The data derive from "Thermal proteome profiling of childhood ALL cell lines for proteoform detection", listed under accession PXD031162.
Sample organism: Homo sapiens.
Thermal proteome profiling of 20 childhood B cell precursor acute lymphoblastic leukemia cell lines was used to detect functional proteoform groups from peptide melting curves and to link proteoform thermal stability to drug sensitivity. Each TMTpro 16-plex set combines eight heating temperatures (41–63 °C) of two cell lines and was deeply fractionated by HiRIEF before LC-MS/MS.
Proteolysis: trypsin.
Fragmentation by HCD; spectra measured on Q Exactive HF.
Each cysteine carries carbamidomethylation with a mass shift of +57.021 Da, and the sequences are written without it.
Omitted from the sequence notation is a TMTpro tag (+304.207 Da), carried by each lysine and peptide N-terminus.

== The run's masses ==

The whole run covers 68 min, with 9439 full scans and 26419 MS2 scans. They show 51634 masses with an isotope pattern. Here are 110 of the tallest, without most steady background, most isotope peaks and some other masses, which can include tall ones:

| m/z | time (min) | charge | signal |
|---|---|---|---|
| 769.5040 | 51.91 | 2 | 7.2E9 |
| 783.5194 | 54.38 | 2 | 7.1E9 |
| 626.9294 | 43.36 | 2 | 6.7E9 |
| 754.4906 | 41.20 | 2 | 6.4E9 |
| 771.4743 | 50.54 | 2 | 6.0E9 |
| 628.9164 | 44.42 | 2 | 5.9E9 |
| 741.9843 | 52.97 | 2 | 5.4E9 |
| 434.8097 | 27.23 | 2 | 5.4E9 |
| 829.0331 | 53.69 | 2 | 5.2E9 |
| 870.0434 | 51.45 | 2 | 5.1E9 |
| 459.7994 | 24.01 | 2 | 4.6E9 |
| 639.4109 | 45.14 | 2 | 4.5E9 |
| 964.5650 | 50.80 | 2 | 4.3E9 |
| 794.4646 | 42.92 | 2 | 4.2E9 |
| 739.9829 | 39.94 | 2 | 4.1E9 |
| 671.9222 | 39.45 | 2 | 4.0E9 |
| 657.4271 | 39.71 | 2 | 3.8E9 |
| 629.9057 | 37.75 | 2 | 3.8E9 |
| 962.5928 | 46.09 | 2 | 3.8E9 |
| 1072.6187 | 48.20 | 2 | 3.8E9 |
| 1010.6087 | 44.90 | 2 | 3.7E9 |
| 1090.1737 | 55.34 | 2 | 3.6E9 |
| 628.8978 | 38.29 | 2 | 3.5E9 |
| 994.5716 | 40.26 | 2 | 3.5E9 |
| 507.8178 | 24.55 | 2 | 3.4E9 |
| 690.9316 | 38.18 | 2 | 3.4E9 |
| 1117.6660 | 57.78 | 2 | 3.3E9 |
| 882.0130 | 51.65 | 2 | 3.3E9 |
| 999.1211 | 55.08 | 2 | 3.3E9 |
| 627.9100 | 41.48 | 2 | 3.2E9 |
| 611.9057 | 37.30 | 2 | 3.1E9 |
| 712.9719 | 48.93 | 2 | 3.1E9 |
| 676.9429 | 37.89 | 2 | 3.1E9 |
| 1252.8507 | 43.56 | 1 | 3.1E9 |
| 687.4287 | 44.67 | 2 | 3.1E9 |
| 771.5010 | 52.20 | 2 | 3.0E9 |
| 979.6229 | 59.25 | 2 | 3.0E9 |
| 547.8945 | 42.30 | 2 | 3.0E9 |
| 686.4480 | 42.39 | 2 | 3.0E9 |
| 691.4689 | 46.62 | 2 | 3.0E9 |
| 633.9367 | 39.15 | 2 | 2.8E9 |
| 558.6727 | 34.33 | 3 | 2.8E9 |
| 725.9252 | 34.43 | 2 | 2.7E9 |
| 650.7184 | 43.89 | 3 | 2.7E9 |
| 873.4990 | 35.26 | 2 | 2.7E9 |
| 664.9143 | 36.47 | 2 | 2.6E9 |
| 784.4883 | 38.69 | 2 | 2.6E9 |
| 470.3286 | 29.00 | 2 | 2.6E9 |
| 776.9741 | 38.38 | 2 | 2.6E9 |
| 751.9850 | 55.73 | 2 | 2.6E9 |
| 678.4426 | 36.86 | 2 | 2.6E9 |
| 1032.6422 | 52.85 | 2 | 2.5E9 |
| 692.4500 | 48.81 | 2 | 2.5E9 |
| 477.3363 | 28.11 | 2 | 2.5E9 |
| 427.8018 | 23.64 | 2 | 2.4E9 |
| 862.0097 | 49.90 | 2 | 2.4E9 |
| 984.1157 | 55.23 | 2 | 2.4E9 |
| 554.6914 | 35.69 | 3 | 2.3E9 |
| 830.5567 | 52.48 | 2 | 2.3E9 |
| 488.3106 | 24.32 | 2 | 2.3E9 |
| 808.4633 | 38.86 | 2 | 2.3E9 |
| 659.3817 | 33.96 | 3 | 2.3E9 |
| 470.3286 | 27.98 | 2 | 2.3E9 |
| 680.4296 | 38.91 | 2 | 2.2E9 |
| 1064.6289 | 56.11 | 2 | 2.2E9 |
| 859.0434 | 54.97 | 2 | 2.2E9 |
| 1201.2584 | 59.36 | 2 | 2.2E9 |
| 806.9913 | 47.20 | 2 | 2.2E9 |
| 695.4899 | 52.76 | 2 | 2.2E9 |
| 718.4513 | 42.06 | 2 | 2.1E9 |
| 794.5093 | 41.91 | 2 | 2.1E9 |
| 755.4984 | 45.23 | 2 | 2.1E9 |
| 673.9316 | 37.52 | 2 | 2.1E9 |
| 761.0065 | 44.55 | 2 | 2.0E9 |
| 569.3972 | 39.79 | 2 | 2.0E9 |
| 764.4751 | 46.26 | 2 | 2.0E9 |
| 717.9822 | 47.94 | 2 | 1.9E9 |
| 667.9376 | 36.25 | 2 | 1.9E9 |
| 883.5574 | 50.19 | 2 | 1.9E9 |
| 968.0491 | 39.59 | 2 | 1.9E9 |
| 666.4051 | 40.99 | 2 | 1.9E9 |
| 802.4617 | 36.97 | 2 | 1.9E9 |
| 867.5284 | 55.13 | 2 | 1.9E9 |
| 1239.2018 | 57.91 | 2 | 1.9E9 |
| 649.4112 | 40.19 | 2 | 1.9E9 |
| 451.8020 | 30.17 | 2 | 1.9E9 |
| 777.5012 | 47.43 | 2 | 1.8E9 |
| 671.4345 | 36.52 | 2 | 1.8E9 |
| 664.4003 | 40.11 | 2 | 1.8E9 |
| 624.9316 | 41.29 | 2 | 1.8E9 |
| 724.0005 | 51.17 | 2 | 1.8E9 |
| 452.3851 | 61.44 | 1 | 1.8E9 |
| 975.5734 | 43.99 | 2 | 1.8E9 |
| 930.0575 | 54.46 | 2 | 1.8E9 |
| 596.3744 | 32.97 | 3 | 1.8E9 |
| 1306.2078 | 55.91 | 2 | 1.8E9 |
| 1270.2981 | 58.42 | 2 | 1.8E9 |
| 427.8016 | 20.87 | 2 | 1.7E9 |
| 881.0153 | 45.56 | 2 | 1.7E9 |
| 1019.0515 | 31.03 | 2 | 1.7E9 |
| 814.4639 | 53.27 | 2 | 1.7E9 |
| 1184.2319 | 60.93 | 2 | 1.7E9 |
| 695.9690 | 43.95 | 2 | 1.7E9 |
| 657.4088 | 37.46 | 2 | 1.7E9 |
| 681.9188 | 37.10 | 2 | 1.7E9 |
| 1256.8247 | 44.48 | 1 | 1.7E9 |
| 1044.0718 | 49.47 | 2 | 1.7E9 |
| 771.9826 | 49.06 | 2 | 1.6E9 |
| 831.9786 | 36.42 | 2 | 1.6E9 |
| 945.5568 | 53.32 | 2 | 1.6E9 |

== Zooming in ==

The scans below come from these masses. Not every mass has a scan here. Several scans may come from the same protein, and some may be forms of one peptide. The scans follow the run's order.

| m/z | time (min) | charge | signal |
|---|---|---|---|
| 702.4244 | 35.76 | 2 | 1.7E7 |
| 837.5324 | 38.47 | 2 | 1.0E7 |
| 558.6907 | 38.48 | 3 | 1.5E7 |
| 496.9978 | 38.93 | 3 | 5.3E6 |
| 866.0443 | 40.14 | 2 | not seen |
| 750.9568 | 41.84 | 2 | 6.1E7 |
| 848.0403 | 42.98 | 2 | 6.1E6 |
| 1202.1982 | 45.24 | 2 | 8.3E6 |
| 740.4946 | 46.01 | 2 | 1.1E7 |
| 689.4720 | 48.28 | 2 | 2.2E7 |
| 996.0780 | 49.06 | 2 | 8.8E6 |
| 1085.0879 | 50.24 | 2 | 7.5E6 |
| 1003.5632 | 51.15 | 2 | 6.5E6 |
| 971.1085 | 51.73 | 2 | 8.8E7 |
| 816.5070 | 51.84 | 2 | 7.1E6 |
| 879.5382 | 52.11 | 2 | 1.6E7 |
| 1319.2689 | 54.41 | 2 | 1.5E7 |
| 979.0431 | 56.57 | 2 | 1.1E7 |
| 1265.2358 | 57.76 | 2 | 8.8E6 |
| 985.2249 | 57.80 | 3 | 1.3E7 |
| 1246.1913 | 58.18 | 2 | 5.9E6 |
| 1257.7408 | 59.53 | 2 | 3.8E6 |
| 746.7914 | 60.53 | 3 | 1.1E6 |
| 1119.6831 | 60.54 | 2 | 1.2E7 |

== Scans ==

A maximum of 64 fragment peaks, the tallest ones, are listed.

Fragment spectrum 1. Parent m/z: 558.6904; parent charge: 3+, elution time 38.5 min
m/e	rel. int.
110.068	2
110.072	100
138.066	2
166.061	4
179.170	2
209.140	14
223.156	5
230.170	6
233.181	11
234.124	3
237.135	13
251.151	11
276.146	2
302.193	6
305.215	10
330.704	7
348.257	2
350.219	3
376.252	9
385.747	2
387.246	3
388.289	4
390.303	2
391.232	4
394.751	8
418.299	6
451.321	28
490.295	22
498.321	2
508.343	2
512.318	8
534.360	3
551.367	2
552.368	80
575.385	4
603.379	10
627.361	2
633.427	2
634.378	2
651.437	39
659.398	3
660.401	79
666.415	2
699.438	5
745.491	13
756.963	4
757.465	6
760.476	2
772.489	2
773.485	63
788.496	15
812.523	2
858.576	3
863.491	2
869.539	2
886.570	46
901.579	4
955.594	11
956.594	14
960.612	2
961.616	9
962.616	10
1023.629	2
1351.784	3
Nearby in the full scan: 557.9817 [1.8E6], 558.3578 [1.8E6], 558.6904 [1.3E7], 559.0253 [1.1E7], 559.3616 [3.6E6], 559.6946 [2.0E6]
Ions assigned:
110.072 immonium H
209.140 int. HV-CO
223.156 int. LH-CO
237.135 int. HV
251.151 int. LH
305.215 whole tag
348.257 a1
350.219 int. LHV
376.252 b1
385.747 y4-H2O^2+
394.751 y4^2+
451.321 y1
490.295 b2
512.318 b7^2+
534.360 y2-H2O
552.368 y2
575.385 a3
603.379 b3
633.427 y3-H2O
651.437 y3
660.401 b4
745.491 a5
773.485 b5
788.496 y4
858.576 a6
869.539 b6-NH3
886.570 b6
901.579 y5
1023.629 b7
Best candidate: ANLGILHVTK
Match confidence: 99%
From: Nuclear factor NF-kappa-B p105 subunit (NFKB1, P19838)

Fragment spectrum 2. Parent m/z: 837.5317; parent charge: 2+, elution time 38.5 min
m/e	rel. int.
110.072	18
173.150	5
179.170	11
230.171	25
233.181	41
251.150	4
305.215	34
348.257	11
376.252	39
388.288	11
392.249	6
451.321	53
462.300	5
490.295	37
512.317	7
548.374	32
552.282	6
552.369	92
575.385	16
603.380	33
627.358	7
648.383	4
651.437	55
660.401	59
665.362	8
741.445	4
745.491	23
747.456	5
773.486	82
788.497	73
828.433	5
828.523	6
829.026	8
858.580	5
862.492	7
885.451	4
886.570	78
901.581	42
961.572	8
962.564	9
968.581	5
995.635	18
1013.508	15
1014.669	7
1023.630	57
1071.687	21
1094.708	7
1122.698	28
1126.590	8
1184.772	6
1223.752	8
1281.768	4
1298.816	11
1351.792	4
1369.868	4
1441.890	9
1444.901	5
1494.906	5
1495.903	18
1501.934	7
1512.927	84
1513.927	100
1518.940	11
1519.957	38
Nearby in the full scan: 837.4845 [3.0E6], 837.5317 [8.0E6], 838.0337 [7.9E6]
Same neutral mass as scan 1, at another charge and at about the same time. The peaks in common include scan 1's b6, b7, b7^2+, y1, y2, y3, y4 and y5.
Ions assigned:
110.072 immonium H
251.150 int. LH
305.215 whole tag
348.257 a1
376.252 b1
451.321 y1
462.300 a2
490.295 b2
512.317 b7^2+
552.369 y2
575.385 a3
603.380 b3
651.437 y3
660.401 b4
745.491 a5
773.486 b5
788.497 y4
828.523 precursor-H2O^2+
829.026 precursor-NH3^2+
858.580 a6
886.570 b6
901.581 y5
995.635 a7
1014.669 y6
1023.630 b7
1071.687 y7
1094.708 a8
1122.698 b8
1184.772 y8
1223.752 b9
1298.816 y9
Best candidate: ANLGILHVTK
Match confidence: 99%
From: Nuclear factor NF-kappa-B p105 subunit (NFKB1, P19838)

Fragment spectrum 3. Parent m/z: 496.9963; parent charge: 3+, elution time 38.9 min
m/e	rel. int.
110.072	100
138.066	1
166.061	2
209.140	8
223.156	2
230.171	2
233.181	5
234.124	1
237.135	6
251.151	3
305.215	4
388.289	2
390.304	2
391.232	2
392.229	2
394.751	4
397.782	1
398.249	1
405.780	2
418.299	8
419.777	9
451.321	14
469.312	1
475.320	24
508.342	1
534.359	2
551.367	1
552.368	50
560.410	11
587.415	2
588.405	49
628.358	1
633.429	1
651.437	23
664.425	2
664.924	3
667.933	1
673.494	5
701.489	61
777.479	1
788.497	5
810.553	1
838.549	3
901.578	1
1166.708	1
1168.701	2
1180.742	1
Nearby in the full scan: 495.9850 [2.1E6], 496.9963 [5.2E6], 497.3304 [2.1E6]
Against scan 2, the neutral mass is about 185.08 Da lighter. Shared peaks include that scan's y1, y2, y3, y4 and y5. Shifted by that mass: scan 2's b3 to 418.299 (b1 here), b4 to 475.320 (b2 here), b5 to 588.405 (b3 here), b6 to 701.489 (b4 here), b7 to 838.549 (b5 here).
Ions assigned:
110.072 immonium H
209.140 int. HV-CO
223.156 int. LH-CO
237.135 int. HV
251.151 int. LH
305.215 whole tag
390.304 a1
394.751 y4^2+
418.299 b1
419.777 b5^2+
451.321 y1
469.312 b6^2+
475.320 b2
534.359 y2-H2O
552.368 y2
560.410 a3
588.405 b3
633.429 y3-H2O
651.437 y3
673.494 a4
701.489 b4
788.497 y4
810.553 a5
838.549 b5
901.578 y5
Best candidate: LGILHVTK
Match confidence: 99%
From: Nuclear factor NF-kappa-B p105 subunit (NFKB1, P19838)

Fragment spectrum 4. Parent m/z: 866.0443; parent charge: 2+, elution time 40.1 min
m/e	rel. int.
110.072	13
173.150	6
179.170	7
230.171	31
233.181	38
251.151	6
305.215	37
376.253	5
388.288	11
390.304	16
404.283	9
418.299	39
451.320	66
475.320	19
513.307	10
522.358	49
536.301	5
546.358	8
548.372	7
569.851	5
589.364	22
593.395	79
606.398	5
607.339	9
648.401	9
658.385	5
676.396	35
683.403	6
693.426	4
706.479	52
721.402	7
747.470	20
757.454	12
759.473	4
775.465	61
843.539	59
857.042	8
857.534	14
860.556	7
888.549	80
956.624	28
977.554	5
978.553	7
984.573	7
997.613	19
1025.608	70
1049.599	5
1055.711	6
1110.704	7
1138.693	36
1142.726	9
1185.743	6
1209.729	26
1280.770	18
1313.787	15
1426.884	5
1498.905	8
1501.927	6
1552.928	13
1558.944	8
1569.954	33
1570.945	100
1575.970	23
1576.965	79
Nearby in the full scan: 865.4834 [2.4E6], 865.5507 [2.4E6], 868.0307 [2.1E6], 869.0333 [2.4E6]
Ions assigned:
110.072 immonium H
251.151 int. LH
305.215 whole tag
390.304 a1
418.299 b1
451.320 y1
475.320 b2
513.307 b7^2+
522.358 y2
569.851 b8^2+
589.364 b3
593.395 y3
648.401 a4
658.385 b4-H2O
676.396 b4
706.479 y4
747.470 a5
757.454 b5-H2O
775.465 b5
843.539 y5
857.042 precursor-H2O^2+
857.534 precursor-NH3^2+
860.556 a6
888.549 b6
956.624 y6
997.613 a7
1025.608 b7
1110.704 a8
1138.693 b8
1142.726 y8
1209.729 b9
1280.770 b10
1313.787 y10
Best candidate: LGNSVLHLAAK
Match confidence: 99%
From: Nuclear factor NF-kappa-B p105 subunit (NFKB1, P19838)

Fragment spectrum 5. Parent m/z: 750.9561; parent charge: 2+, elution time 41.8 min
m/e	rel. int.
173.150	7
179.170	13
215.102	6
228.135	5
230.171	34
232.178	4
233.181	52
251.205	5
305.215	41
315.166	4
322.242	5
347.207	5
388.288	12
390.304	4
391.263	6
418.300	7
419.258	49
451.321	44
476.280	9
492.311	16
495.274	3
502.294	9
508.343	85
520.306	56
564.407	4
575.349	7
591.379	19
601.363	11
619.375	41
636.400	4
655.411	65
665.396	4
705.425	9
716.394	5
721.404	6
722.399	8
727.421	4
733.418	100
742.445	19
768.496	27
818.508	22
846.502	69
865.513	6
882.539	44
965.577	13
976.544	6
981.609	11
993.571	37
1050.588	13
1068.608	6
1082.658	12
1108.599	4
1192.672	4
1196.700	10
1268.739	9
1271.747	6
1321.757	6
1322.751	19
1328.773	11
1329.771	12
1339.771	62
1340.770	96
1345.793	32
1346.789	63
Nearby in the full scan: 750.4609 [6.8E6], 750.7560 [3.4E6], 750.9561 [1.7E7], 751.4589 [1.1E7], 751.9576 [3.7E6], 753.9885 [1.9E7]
Ions assigned:
228.135 int. NL
305.215 whole tag
315.166 int. TVN
391.263 a1
419.258 b1
451.321 y1
492.311 a2
502.294 b2-H2O
508.343 y2
520.306 b2
591.379 a3
601.363 b3-H2O
619.375 b3
655.411 y3
705.425 a4
716.394 b4-NH3
733.418 b4
742.445 precursor-NH3^2+
768.496 y4
818.508 a5
846.502 b5
865.513 y5-NH3
882.539 y5
965.577 a6
976.544 b6-NH3
981.609 y6
993.571 b6
1050.588 b7
1082.658 y7
Best candidate: NTVNLFGK
Match confidence: 99%
From: Nuclear factor NF-kappa-B p105 subunit (NFKB1, P19838)

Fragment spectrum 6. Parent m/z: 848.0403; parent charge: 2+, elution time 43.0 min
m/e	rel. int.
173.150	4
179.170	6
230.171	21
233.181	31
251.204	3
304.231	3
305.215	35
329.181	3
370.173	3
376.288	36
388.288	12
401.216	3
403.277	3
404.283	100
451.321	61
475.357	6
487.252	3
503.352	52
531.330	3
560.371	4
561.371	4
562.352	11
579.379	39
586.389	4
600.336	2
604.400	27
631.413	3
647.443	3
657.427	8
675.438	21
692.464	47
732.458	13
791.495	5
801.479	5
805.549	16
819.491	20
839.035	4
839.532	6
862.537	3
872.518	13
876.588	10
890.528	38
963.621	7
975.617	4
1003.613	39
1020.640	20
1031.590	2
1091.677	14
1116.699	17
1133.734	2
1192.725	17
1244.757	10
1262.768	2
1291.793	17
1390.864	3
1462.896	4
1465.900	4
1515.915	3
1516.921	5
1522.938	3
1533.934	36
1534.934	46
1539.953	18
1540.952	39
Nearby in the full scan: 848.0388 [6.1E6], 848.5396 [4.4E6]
Ions assigned:
305.215 whole tag
329.181 int. VTAG
376.288 a1
404.283 b1
451.321 y1
475.357 a2
503.352 b2
561.371 y2-H2O
562.352 y2-NH3
579.379 y2
586.389 b3-H2O
604.400 b3
647.443 a4
657.427 b4-H2O
675.438 b4
692.464 y3
732.458 b5
791.495 a6
801.479 b6-H2O
805.549 y4
819.491 b6
839.035 precursor-H2O^2+
839.532 precursor-NH3^2+
862.537 a7
872.518 b7-H2O
876.588 y5
890.528 b7
963.621 y6
975.617 a8
1003.613 b8
1020.640 y7
1091.677 y8
1116.699 b9
1192.725 y9
1244.757 b10
1291.793 y10
Best candidate: VVTAGSAILQK
Match confidence: 99%
From: Protein virilizer homolog (VIRMA, Q69YN4)

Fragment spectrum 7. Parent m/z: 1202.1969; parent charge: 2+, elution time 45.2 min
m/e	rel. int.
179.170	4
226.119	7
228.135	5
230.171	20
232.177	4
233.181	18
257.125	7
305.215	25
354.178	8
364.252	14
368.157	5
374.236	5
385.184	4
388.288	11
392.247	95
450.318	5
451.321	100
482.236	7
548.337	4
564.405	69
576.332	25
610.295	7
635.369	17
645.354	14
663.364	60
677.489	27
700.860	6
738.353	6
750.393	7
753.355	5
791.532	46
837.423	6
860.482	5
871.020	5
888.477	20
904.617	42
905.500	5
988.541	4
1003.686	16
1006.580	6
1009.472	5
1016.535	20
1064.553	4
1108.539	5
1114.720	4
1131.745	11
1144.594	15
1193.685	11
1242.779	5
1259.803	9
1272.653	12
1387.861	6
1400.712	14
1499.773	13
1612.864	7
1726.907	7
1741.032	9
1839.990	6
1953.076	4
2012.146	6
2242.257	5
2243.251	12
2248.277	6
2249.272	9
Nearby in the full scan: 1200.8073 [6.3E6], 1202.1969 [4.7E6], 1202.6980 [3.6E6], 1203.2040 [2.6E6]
Ions assigned:
226.119 int. PQ
228.135 int. QV
257.125 int. QQ
305.215 whole tag
354.178 int. PQQ
364.252 a1
385.184 int. QQQ
392.247 b1
451.321 y1
482.236 int. PQQQ
548.337 a3
564.405 y2
576.332 b3
610.295 int. PQQQQ
635.369 a4
645.354 b4-H2O
663.364 b4
677.489 y3
738.353 int. PQQQQQ
791.532 y4
860.482 a6
871.020 y12^2+
888.477 b6
904.617 y5
988.541 a7
1003.686 y6
1006.580 y15^2+
1016.535 b7
1114.720 y7-NH3
1131.745 y7
1144.594 b8
1193.685 precursor-NH3^2+
1242.779 y8-NH3
1259.803 y8
1272.653 b9
1387.861 y9
1400.712 b10
1499.773 b11
1612.864 b12
1726.907 b13
1741.032 y12
1839.990 b14
1953.076 b15
2012.146 y15
Best candidate: SPSSPQQQQQVLNILK
Match confidence: 99%
From: CREB-binding protein (CREBBP, Q92793)

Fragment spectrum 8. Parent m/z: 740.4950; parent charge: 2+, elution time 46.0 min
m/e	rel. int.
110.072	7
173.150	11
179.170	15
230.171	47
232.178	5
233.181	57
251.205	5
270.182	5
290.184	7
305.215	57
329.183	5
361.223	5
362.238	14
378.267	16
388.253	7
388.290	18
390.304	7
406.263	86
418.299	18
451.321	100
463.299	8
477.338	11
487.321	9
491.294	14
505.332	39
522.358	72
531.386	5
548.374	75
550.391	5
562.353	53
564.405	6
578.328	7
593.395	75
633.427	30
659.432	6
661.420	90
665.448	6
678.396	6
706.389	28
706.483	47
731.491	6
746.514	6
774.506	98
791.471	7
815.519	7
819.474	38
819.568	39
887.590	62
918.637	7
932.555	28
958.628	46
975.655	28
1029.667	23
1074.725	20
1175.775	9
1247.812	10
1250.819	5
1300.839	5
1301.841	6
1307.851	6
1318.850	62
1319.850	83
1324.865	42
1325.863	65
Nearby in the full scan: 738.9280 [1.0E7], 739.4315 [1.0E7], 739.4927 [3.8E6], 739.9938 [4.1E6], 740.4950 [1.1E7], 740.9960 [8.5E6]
Ions assigned:
270.182 int. GVL
305.215 whole tag
378.267 a1
406.263 b1
451.321 y1
477.338 a2
487.321 b2-H2O
505.332 b2
522.358 y2
562.353 b3
593.395 y3
633.427 a4
661.420 b4
706.483 y4
731.491 precursor-H2O^2+
746.514 a5
774.506 b5
819.568 y5
887.590 b6
918.637 y6
958.628 b7
975.655 y7
1029.667 b8
1074.725 y8
Best candidate: TVGVLLAAK
Match confidence: 99%
From: Protein transport protein Sec31A (SEC31A, O94979)

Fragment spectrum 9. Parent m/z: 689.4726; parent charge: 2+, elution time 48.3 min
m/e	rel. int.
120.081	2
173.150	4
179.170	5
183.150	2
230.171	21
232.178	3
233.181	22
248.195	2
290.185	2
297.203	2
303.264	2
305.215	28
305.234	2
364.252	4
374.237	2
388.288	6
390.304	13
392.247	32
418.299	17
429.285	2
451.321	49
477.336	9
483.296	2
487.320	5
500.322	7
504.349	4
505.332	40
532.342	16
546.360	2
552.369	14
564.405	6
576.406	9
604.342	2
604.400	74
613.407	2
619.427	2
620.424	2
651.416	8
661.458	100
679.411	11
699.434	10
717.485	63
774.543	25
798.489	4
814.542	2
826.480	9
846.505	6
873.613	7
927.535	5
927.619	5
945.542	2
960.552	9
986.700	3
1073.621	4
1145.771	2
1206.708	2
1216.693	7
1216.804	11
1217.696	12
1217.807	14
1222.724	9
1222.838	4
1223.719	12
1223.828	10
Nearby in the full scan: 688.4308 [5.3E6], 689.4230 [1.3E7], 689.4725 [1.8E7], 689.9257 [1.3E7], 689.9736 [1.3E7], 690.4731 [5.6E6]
Ions assigned:
305.215 whole tag
364.252 a1
392.247 b1
451.321 y1
477.336 a2
487.320 b2-H2O
505.332 b2
564.405 y2
576.406 a3
604.400 b3
661.458 y3
717.485 b4
774.543 y4
814.542 b5
873.613 y5
927.619 b6
986.700 y6
Best candidate: SIVLPLK
Match confidence: 99%
From: Protein transport protein Sec31A (SEC31A, O94979)

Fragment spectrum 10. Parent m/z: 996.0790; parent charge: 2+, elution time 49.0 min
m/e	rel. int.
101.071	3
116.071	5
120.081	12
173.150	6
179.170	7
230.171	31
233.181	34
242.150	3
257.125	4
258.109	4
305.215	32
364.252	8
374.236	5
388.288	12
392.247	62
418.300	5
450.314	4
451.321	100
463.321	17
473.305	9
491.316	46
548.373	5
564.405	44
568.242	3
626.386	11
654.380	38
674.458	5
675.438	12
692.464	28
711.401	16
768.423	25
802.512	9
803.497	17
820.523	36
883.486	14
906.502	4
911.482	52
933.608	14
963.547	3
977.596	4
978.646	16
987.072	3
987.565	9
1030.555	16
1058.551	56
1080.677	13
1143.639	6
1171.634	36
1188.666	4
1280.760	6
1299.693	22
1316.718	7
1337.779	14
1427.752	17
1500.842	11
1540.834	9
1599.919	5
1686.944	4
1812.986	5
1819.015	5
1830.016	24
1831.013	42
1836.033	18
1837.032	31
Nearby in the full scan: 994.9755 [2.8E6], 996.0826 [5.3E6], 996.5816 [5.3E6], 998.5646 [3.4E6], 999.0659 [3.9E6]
Ions assigned:
101.071 immonium Q
120.081 immonium F
242.150 int. IQ
257.125 int. QQ
258.109 int. GGE[+14.0157]
305.215 whole tag
364.252 a1
392.247 b1
451.321 y1
463.321 a2
473.305 b2-H2O
491.316 b2
564.405 y2
626.386 a3
654.380 b3
674.458 y3-H2O
675.438 y3-NH3
692.464 y3
711.401 b4
768.423 b5
802.512 y4-H2O
803.497 y4-NH3
820.523 y4
883.486 a6
911.482 b6
933.608 y5
987.072 precursor-H2O^2+
987.565 precursor-NH3^2+
1030.555 a7
1058.551 b7
1080.677 y6
1143.639 a8
1171.634 b8
1280.760 y8
1299.693 b9
1337.779 y9
1427.752 b10
1500.842 y10
1540.834 b11
1599.919 y11
Best candidate: SVYGGE[+14.0157]FIQQLK
Match confidence: 90%
From: Regulation of nuclear pre-mRNA domain-containing protein 1B (RPRD1B, Q9NQG5)

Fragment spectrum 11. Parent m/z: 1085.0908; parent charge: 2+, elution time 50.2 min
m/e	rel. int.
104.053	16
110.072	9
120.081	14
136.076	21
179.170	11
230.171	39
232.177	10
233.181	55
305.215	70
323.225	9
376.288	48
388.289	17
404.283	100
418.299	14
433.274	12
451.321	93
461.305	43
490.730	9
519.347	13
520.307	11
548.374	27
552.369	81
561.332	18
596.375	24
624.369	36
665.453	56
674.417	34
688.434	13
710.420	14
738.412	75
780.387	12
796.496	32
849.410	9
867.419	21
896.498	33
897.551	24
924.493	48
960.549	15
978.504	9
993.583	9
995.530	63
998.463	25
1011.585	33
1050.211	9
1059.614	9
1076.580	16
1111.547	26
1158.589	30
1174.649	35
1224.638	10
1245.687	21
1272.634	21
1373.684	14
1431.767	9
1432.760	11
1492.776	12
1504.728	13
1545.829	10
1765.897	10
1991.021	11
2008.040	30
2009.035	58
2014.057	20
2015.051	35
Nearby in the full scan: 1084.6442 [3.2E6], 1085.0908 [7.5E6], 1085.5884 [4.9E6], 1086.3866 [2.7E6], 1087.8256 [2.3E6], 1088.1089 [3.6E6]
Ions assigned:
104.053 immonium M
136.076 immonium Y
305.215 whole tag
376.288 a1
404.283 b1
451.321 y1
461.305 b2
552.369 y2
596.375 a3
624.369 b3
665.453 y3
710.420 a4
738.412 b4
796.496 y4
896.498 a5
897.551 y5
924.493 b5
978.504 b6-NH3
993.583 y6-H2O
995.530 b6
1011.585 y6
1076.580 precursor-NH3^2+
1158.589 b7
1174.649 y7
1245.687 y8
1272.634 b8
1373.684 b9
1431.767 y9
1432.760 y9 M+1
1504.728 b10
1765.897 y12
Best candidate: VGYNWAYNTMLTK
Match confidence: 99%
From: GATOR1 complex protein DEPDC5 (DEPDC5, O75140)

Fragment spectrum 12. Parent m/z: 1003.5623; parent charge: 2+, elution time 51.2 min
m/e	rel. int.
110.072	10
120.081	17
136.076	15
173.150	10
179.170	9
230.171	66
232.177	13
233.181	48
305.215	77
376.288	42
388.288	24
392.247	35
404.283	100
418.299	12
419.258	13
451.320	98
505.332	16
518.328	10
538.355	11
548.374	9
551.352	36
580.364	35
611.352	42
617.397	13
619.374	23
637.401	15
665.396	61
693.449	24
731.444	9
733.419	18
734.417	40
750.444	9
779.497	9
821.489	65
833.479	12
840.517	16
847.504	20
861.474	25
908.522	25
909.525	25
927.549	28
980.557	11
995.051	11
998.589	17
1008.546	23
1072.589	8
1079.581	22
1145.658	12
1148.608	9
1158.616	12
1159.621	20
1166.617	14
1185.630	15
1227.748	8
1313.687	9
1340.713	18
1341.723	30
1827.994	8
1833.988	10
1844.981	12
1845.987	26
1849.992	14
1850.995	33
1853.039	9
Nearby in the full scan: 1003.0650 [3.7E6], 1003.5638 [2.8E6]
Ions assigned: -
Best candidate: unknown

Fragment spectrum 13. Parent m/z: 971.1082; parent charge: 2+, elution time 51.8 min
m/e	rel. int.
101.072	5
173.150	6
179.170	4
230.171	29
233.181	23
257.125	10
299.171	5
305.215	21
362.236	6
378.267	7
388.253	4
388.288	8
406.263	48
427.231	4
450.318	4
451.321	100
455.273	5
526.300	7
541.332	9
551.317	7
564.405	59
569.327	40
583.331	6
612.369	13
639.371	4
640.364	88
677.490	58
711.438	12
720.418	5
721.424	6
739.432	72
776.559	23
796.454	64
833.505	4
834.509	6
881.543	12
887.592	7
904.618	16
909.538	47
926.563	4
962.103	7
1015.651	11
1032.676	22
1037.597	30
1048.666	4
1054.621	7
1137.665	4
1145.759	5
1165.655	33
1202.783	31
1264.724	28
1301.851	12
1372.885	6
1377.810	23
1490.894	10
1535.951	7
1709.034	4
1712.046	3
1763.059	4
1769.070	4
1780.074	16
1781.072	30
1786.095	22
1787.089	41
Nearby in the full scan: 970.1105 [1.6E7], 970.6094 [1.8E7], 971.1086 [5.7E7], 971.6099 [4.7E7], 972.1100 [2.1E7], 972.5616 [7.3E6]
Ions assigned:
101.072 immonium Q
257.125 int. QQ
299.171 int. GIQ
305.215 whole tag
378.267 a1
406.263 b1
427.231 int. GIQQ
451.321 y1
541.332 a2
551.317 b2-H2O
564.405 y2
569.327 b2
612.369 a3
640.364 b3
677.490 y3
711.438 a4
721.424 b4-H2O
739.432 b4
776.559 y4
796.454 b5
881.543 a6
887.592 y5-NH3
904.618 y5
909.538 b6
962.103 precursor-H2O^2+
1015.651 y6-NH3
1032.676 y6
1037.597 b7
1137.665 a8
1145.759 y7
1165.655 b8
1202.783 y8
1264.724 b9
1301.851 y9
1372.885 y10
1377.810 b10
1490.894 b11
1535.951 y11
Best candidate: TYAVGIQQVLLK
Match confidence: 99%
From: Importin-8 (IPO8, O15397)

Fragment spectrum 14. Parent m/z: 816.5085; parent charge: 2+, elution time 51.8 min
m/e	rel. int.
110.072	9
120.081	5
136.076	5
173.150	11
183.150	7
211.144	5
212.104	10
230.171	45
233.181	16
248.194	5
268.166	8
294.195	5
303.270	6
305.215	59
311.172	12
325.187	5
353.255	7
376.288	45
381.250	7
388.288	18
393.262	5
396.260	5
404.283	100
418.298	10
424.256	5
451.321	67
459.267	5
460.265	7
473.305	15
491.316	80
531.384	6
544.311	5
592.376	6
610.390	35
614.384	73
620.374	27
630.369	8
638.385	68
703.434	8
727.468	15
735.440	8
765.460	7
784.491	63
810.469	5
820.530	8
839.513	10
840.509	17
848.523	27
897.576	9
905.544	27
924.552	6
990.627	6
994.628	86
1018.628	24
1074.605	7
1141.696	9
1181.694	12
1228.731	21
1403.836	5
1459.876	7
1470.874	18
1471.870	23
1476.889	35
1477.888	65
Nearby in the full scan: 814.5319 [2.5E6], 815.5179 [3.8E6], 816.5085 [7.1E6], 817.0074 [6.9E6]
Ions assigned:
120.081 immonium F
136.076 immonium Y
183.150 int. PI-CO
211.144 int. PI
268.166 int. PIG
305.215 whole tag
376.288 a1
381.250 int. PIGI
404.283 b1
451.321 y1
473.305 b2-H2O
491.316 b2
544.311 int. PIGIY
610.390 a3
614.384 y2
620.374 b3-H2O
638.385 b3
727.468 y3
735.440 b4
784.491 y4
820.530 a5
848.523 b5
897.576 y5
905.544 b6
990.627 a7
994.628 y6
1018.628 b7
1141.696 y7
1181.694 b8
1228.731 y8
Best candidate: VSFPIGIYK
Match confidence: 99%
From: Leucine-rich repeat-containing protein 20 (LRRC20, Q8TCA0)

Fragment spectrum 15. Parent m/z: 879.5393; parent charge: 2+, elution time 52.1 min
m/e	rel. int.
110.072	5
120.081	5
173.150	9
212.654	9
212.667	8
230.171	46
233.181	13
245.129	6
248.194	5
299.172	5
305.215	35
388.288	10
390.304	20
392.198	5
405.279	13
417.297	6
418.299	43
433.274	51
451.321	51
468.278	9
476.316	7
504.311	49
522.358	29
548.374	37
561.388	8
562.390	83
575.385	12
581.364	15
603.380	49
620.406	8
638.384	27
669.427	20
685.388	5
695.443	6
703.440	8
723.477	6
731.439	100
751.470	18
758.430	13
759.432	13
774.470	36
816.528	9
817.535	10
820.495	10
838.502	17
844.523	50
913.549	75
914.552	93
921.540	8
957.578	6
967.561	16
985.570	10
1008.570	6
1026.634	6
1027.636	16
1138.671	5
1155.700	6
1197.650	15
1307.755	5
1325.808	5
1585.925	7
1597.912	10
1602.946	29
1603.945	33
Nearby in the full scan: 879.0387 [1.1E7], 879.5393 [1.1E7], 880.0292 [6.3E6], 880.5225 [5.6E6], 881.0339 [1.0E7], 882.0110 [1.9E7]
Ions assigned:
120.081 immonium F
299.172 int. AVQ
305.215 whole tag
392.198 int. PFF
405.279 a1
433.274 b1
451.321 y1
476.316 a2
504.311 b2
522.358 y2
575.385 a3
603.380 b3
669.427 y3
703.440 a4
731.439 b4
816.528 a5
817.535 a5 M+1
844.523 b5
913.549 y5
914.552 y5 M+1
1026.634 y6
1027.636 y6 M+1
Best candidate: QAVQIPFFAK via the M+1 peak
Match confidence: 99%
From: Dihydropyrimidine dehydrogenase [NADP(+)] (DPYD, Q12882)

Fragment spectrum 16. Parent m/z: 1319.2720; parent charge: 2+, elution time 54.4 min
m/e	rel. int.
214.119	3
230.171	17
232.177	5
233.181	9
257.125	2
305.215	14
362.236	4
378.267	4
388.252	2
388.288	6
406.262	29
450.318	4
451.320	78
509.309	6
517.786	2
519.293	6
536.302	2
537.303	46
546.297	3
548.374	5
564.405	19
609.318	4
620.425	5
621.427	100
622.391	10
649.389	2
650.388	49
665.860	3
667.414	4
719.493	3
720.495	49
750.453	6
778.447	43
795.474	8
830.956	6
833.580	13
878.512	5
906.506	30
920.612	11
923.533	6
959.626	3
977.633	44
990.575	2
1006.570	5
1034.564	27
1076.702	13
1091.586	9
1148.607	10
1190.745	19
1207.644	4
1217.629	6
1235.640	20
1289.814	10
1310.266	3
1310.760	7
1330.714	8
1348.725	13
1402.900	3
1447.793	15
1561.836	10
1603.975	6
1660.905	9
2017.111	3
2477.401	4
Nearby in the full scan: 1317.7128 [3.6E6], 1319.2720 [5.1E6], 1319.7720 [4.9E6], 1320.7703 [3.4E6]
Ions assigned:
214.119 int. VN
257.125 int. QQ
305.215 whole tag
378.267 a1
406.262 b1
451.320 y1
509.309 a2
519.293 b2-H2O
537.303 b2
564.405 y2
621.427 y3
622.391 a3
650.388 b3
720.495 y4
750.453 a4
778.447 b4
833.580 y5
878.512 a5
906.506 b5
920.612 y6
959.626 y7-H2O
977.633 y7
1006.570 a6
1034.564 b6
1076.702 y8
1091.586 b7
1148.607 b8
1190.745 y9
1207.644 a9
1217.629 b9-H2O
1235.640 b9
1289.814 y10
1310.266 precursor-H2O^2+
1310.760 precursor-NH3^2+
1330.714 b10-H2O
1348.725 b10
1402.900 y11
1447.793 b11
1561.836 b12
1603.975 y14
1660.905 b13
2017.111 b17
Best candidate: TMIQQQGGSIVNVGSIVGLK
Match confidence: 99%
From: 3-oxoacyl-[acyl-carrier-protein] reductase (CBR4, Q8N4T8)

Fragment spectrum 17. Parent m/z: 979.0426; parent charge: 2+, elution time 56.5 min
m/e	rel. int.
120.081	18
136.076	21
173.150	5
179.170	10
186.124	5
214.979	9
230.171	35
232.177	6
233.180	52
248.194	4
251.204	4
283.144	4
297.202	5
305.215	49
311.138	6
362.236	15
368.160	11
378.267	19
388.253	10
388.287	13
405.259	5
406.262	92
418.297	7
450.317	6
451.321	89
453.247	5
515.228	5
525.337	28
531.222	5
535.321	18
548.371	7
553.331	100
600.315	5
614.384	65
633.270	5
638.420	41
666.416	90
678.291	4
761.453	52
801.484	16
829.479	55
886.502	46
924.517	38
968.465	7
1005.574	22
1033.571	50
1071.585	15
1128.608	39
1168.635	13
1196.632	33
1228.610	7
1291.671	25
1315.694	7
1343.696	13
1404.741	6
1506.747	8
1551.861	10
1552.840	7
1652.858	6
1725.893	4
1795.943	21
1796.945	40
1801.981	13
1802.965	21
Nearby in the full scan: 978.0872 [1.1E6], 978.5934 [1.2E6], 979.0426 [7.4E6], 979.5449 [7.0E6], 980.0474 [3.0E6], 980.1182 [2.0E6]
Ions assigned:
120.081 immonium F
136.076 immonium Y
283.144 int. FY-CO
305.215 whole tag
311.138 int. FY
368.160 int. YGF
378.267 a1
406.262 b1
451.321 y1
515.228 int. GFYF
525.337 a2
531.222 int. YGFY
535.321 b2-H2O
553.331 b2
614.384 y2
638.420 a3
666.416 b3
761.453 y3
801.484 a4
829.479 b4
886.502 b5
924.517 y4
1005.574 a6
1033.571 b6
1071.585 y5
1128.608 y6
1168.635 a7
1196.632 b7
1291.671 y7
1343.696 b8
Best candidate: TFIYGFYFYK
Match confidence: 99%
From: GATOR1 complex protein DEPDC5 (DEPDC5, O75140)

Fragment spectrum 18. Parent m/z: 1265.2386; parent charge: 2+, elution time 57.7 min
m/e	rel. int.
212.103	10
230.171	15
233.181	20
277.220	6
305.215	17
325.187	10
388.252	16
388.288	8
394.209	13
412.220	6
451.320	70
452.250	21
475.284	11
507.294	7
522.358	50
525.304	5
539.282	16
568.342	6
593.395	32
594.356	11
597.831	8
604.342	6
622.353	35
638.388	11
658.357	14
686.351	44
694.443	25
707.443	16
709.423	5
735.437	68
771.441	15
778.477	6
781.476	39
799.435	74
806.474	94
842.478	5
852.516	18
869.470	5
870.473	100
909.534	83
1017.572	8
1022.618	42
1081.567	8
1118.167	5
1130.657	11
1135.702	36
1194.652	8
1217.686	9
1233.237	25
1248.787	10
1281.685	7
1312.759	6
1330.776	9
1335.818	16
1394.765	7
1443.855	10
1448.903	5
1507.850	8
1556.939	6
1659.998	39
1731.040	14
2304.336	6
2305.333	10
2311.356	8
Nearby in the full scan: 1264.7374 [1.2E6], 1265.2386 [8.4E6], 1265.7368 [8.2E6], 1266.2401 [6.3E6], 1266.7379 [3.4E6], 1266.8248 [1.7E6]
Ions assigned:
212.103 int. PN
305.215 whole tag
325.187 int. PNL
412.220 int. PNLS
451.320 y1
452.250 b1
475.284 b2-CH4SO
522.358 y2
525.304 int. PNLSI
539.282 b2
593.395 y3
622.353 b3-CH4SO
638.388 int. PNLSII
658.357 a3
686.351 b3
694.443 y4
735.437 b4-CH4SO
771.441 a4
781.476 y5
799.435 b4
806.474 b5-CH4SO
842.478 a5
852.516 y6
870.473 b5
909.534 y7
1017.572 b7-CH4SO
1022.618 y8
1081.567 b7
1130.657 b8-CH4SO
1135.702 y9
1194.652 b8
1217.686 b9-CH4SO
1233.237 precursor-CH4SO^2+
1248.787 y10
1281.685 b9
1330.776 b10-CH4SO
1335.818 y11
1394.765 b10
1443.855 b11-CH4SO
1448.903 y12
1507.850 b11
1556.939 b12-CH4SO
1659.998 y14
1731.040 y15
Best candidate: M[+15.9949]SFIAPNLSIIIGASTAAK
Match confidence: 99%
From: U4/U6 small nuclear ribonucleoprotein Prp31 (PRPF31, Q8WWY3)

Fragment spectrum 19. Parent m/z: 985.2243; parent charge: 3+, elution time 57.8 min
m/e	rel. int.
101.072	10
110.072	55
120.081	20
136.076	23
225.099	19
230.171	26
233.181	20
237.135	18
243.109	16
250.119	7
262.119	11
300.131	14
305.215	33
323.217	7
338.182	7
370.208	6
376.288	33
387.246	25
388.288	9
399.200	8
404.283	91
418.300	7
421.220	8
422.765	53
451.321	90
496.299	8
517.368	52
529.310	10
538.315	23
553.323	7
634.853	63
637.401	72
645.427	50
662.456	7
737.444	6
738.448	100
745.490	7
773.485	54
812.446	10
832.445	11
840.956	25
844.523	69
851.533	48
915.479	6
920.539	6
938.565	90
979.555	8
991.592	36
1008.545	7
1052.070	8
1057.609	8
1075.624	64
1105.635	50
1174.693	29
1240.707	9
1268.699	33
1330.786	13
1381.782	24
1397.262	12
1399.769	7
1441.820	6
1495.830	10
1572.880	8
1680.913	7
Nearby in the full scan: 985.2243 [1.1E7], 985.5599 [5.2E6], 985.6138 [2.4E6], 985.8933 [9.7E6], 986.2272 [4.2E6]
Ions assigned:
101.072 immonium Q
110.072 immonium H
120.081 immonium F
136.076 immonium Y
225.099 int. HS
237.135 int. VH
243.109 int. NQ
262.119 int. FN
300.131 int. NQG
305.215 whole tag
338.182 int. HSI
370.208 int. LQQ
376.288 a1
399.200 int. NQGV
404.283 b1
451.321 y1
517.368 b2
529.310 y6-H2O^2+
538.315 y6^2+
637.401 y2
645.427 b3
738.448 y3
745.490 a4
773.485 b4
844.523 b5
851.533 y4
938.565 y5
979.555 precursor-NH3^3+
991.592 b6
1052.070 b16^2+
1057.609 y6-H2O
1075.624 y6
1105.635 b7
1174.693 y7
1240.707 a8
1268.699 b8
1330.786 y9
1381.782 b9
1441.820 y10-NH3
1495.830 b10
1572.880 y11
1680.913 b12
Best candidate: VLQQAFNYLNQGVVHSITWK
Match confidence: 99%
From: Importin-8 (IPO8, O15397)

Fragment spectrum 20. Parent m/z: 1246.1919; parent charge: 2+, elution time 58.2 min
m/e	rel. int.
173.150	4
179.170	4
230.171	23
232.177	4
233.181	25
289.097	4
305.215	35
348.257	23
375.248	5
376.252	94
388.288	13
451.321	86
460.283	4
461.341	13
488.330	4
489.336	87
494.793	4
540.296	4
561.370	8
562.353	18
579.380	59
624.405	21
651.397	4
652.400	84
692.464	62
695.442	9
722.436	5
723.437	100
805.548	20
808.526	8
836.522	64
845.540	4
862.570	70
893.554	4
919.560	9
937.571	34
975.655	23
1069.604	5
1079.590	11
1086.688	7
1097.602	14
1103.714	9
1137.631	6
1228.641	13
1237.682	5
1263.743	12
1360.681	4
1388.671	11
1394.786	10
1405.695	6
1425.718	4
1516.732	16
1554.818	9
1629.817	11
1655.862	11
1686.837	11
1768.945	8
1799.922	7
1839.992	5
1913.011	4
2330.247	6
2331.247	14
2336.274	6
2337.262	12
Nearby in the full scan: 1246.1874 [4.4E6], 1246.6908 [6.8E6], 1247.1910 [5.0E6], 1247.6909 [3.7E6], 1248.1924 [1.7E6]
Ions assigned:
289.097 int. CQ
305.215 whole tag
348.257 a1
376.252 b1
451.321 y1
461.341 a2
489.336 b2
561.370 y2-H2O
562.353 y2-NH3
579.380 y2
624.405 a3
652.400 b3
692.464 y3
695.442 a4
723.437 b4
805.548 y4
808.526 a5
836.522 b5
845.540 y5-NH3
862.570 y5
919.560 b6-H2O
937.571 b6
975.655 y6
1069.604 a7
1079.590 b7-H2O
1086.688 y7-NH3
1097.602 b7
1103.714 y7
1228.641 b8
1237.682 precursor-NH3^2+
1263.743 y8
1360.681 a9
1388.671 b9
1394.786 y9
1516.732 b10
1554.818 y10
1629.817 b11
1655.862 y11
1686.837 b12
1768.945 y12
1799.922 b13
1839.992 y13
1913.011 b14
Best candidate: ALYALTCMCQLGLLQK
Match confidence: 99%
From: Phosphoinositide 3-kinase regulatory subunit 4 (PIK3R4, Q99570)

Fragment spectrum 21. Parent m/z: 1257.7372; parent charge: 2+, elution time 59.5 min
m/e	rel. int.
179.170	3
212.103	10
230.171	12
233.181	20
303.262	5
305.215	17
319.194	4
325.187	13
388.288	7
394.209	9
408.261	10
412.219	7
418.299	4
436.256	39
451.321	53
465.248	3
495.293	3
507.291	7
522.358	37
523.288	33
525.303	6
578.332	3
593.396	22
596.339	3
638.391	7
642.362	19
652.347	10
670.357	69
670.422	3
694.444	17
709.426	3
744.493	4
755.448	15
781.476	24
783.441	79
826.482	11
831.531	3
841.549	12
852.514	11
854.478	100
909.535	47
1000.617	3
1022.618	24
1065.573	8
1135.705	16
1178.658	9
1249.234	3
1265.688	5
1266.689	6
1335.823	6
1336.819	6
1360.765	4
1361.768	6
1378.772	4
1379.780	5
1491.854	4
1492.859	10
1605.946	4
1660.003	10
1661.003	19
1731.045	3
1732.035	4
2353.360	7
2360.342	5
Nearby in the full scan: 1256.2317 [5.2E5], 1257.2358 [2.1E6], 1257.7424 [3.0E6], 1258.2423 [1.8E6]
Ions assigned:
212.103 int. PN
305.215 whole tag
325.187 int. PNL
408.261 a1
412.219 int. PNLS
436.256 b1
451.321 y1
495.293 a2
522.358 y2
523.288 b2
525.303 int. PNLSI
593.396 y3
638.391 int. PNLSII
642.362 a3
652.347 b3-H2O
670.357 b3
694.444 y4
755.448 a4
781.476 y5
783.441 b4
826.482 a5
852.514 y6
854.478 b5
909.535 y7
1022.618 y8
1065.573 b7
1135.705 y9
1178.658 b8
1265.688 b9
1266.689 b9 M+1
1335.823 y11
1336.819 y11 M+1
1360.765 b10-H2O
1361.768 b10-H2O M+1
1378.772 b10
1379.780 b10 M+1
1491.854 b11
1492.859 b11 M+1
1660.003 y14
1661.003 y14 M+1
1731.045 y15
1732.035 y15 M+1
Best candidate: MSFIAPNLSIIIGASTAAK via the M+1 peak
Match confidence: 99%
From: U4/U6 small nuclear ribonucleoprotein Prp31 (PRPF31, Q8WWY3)

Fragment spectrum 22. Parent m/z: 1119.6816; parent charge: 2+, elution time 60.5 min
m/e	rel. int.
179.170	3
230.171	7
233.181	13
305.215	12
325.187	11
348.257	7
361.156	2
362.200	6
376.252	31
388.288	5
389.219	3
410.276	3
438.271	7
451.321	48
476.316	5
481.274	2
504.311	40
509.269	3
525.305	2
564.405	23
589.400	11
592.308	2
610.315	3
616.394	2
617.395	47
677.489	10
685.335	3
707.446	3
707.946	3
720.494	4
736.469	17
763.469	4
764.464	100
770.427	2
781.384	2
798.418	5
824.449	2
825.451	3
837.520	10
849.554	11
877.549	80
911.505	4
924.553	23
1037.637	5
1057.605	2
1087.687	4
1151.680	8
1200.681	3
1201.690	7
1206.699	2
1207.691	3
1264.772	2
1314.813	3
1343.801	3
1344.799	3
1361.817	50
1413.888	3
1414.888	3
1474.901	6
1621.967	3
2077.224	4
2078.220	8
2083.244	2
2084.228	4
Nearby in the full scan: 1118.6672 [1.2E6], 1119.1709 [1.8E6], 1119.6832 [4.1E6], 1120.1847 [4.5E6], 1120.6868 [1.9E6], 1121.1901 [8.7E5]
Ions assigned:
305.215 whole tag
325.187 int. PLN
348.257 a1
361.156 int. ISC
376.252 b1
389.219 int. QLF
438.271 int. IPLN
451.321 y1
476.316 a2
504.311 b2
525.305 int. PLNIS
564.405 y2
589.400 a3
617.395 b3
677.489 y3
685.335 int. PLNISC
736.469 a4
764.464 b4
837.520 y4
849.554 a5
877.549 b5
924.553 y5
1037.637 y6
1087.687 b7
1151.680 y7
1264.772 y8
1314.813 b9
1343.801 y9-H2O
1344.799 y9-NH3
1361.817 y9
1474.901 y10
1621.967 y11
Best candidate: AQLFIPLNISCLLK
Match confidence: 99%
From: GATOR1 complex protein DEPDC5 (DEPDC5, O75140)

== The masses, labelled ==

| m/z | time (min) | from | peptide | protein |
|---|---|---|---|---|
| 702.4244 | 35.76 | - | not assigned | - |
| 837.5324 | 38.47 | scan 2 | ANLGILHVTK | NFKB1 |
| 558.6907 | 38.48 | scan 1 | ANLGILHVTK | NFKB1 |
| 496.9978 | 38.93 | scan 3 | LGILHVTK | NFKB1 |
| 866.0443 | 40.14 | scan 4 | LGNSVLHLAAK | NFKB1 |
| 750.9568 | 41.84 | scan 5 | NTVNLFGK | NFKB1 |
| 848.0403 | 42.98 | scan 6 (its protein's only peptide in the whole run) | VVTAGSAILQK | VIRMA (rests on one peptide) |
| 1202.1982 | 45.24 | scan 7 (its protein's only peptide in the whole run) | SPSSPQQQQQVLNILK | CREBBP (rests on one peptide) |
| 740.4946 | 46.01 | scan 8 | TVGVLLAAK | SEC31A |
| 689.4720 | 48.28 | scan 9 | SIVLPLK | SEC31A |
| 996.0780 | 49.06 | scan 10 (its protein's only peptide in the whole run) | SVYGGE[+14.0157]FIQQLK | RPRD1B (rests on one peptide) |
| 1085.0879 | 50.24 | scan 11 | VGYNWAYNTMLTK | DEPDC5 |
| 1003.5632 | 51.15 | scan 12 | not assigned | - |
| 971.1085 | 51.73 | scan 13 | TYAVGIQQVLLK | IPO8 |
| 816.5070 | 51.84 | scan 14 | VSFPIGIYK | LRRC20 |
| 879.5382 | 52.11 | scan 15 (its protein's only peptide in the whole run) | QAVQIPFFAK via the M+1 peak | DPYD (rests on one peptide) |
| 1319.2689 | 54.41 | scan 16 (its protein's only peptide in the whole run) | TMIQQQGGSIVNVGSIVGLK | CBR4 (rests on one peptide) |
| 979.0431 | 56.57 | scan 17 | TFIYGFYFYK | DEPDC5 |
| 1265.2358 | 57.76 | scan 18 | M[+15.9949]SFIAPNLSIIIGASTAAK | PRPF31 |
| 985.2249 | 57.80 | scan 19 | VLQQAFNYLNQGVVHSITWK | IPO8 |
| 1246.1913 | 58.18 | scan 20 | ALYALTCMCQLGLLQK | PIK3R4 |
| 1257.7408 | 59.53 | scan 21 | MSFIAPNLSIIIGASTAAK via the M+1 peak | PRPF31 |
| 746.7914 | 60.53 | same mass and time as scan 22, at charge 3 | AQLFIPLNISCLLK | DEPDC5 |
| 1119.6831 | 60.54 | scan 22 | AQLFIPLNISCLLK | DEPDC5 |

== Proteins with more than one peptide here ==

- Scans 1, 2, 3, 4 and 5: 4 peptides of Nuclear factor NF-kappa-B p105 subunit (NFKB1, P19838). These scans cover residues 137-146, 453-460 and 614-624 of its 968 residues.
- Scans 8 and 9: 2 peptides of Protein transport protein Sec31A (SEC31A, O94979). These scans cover residues 378-384 and 741-749 of its 1220 residues.
- Scans 11, 17 and 22: 3 peptides of GATOR1 complex protein DEPDC5 (DEPDC5, O75140). These scans cover residues 1250-1259, 1437-1450 and 1544-1556 of its 1603 residues.
- Scans 13 and 19: 2 peptides of Importin-8 (IPO8, O15397). These scans cover residues 296-307 and 322-341 of its 1037 residues.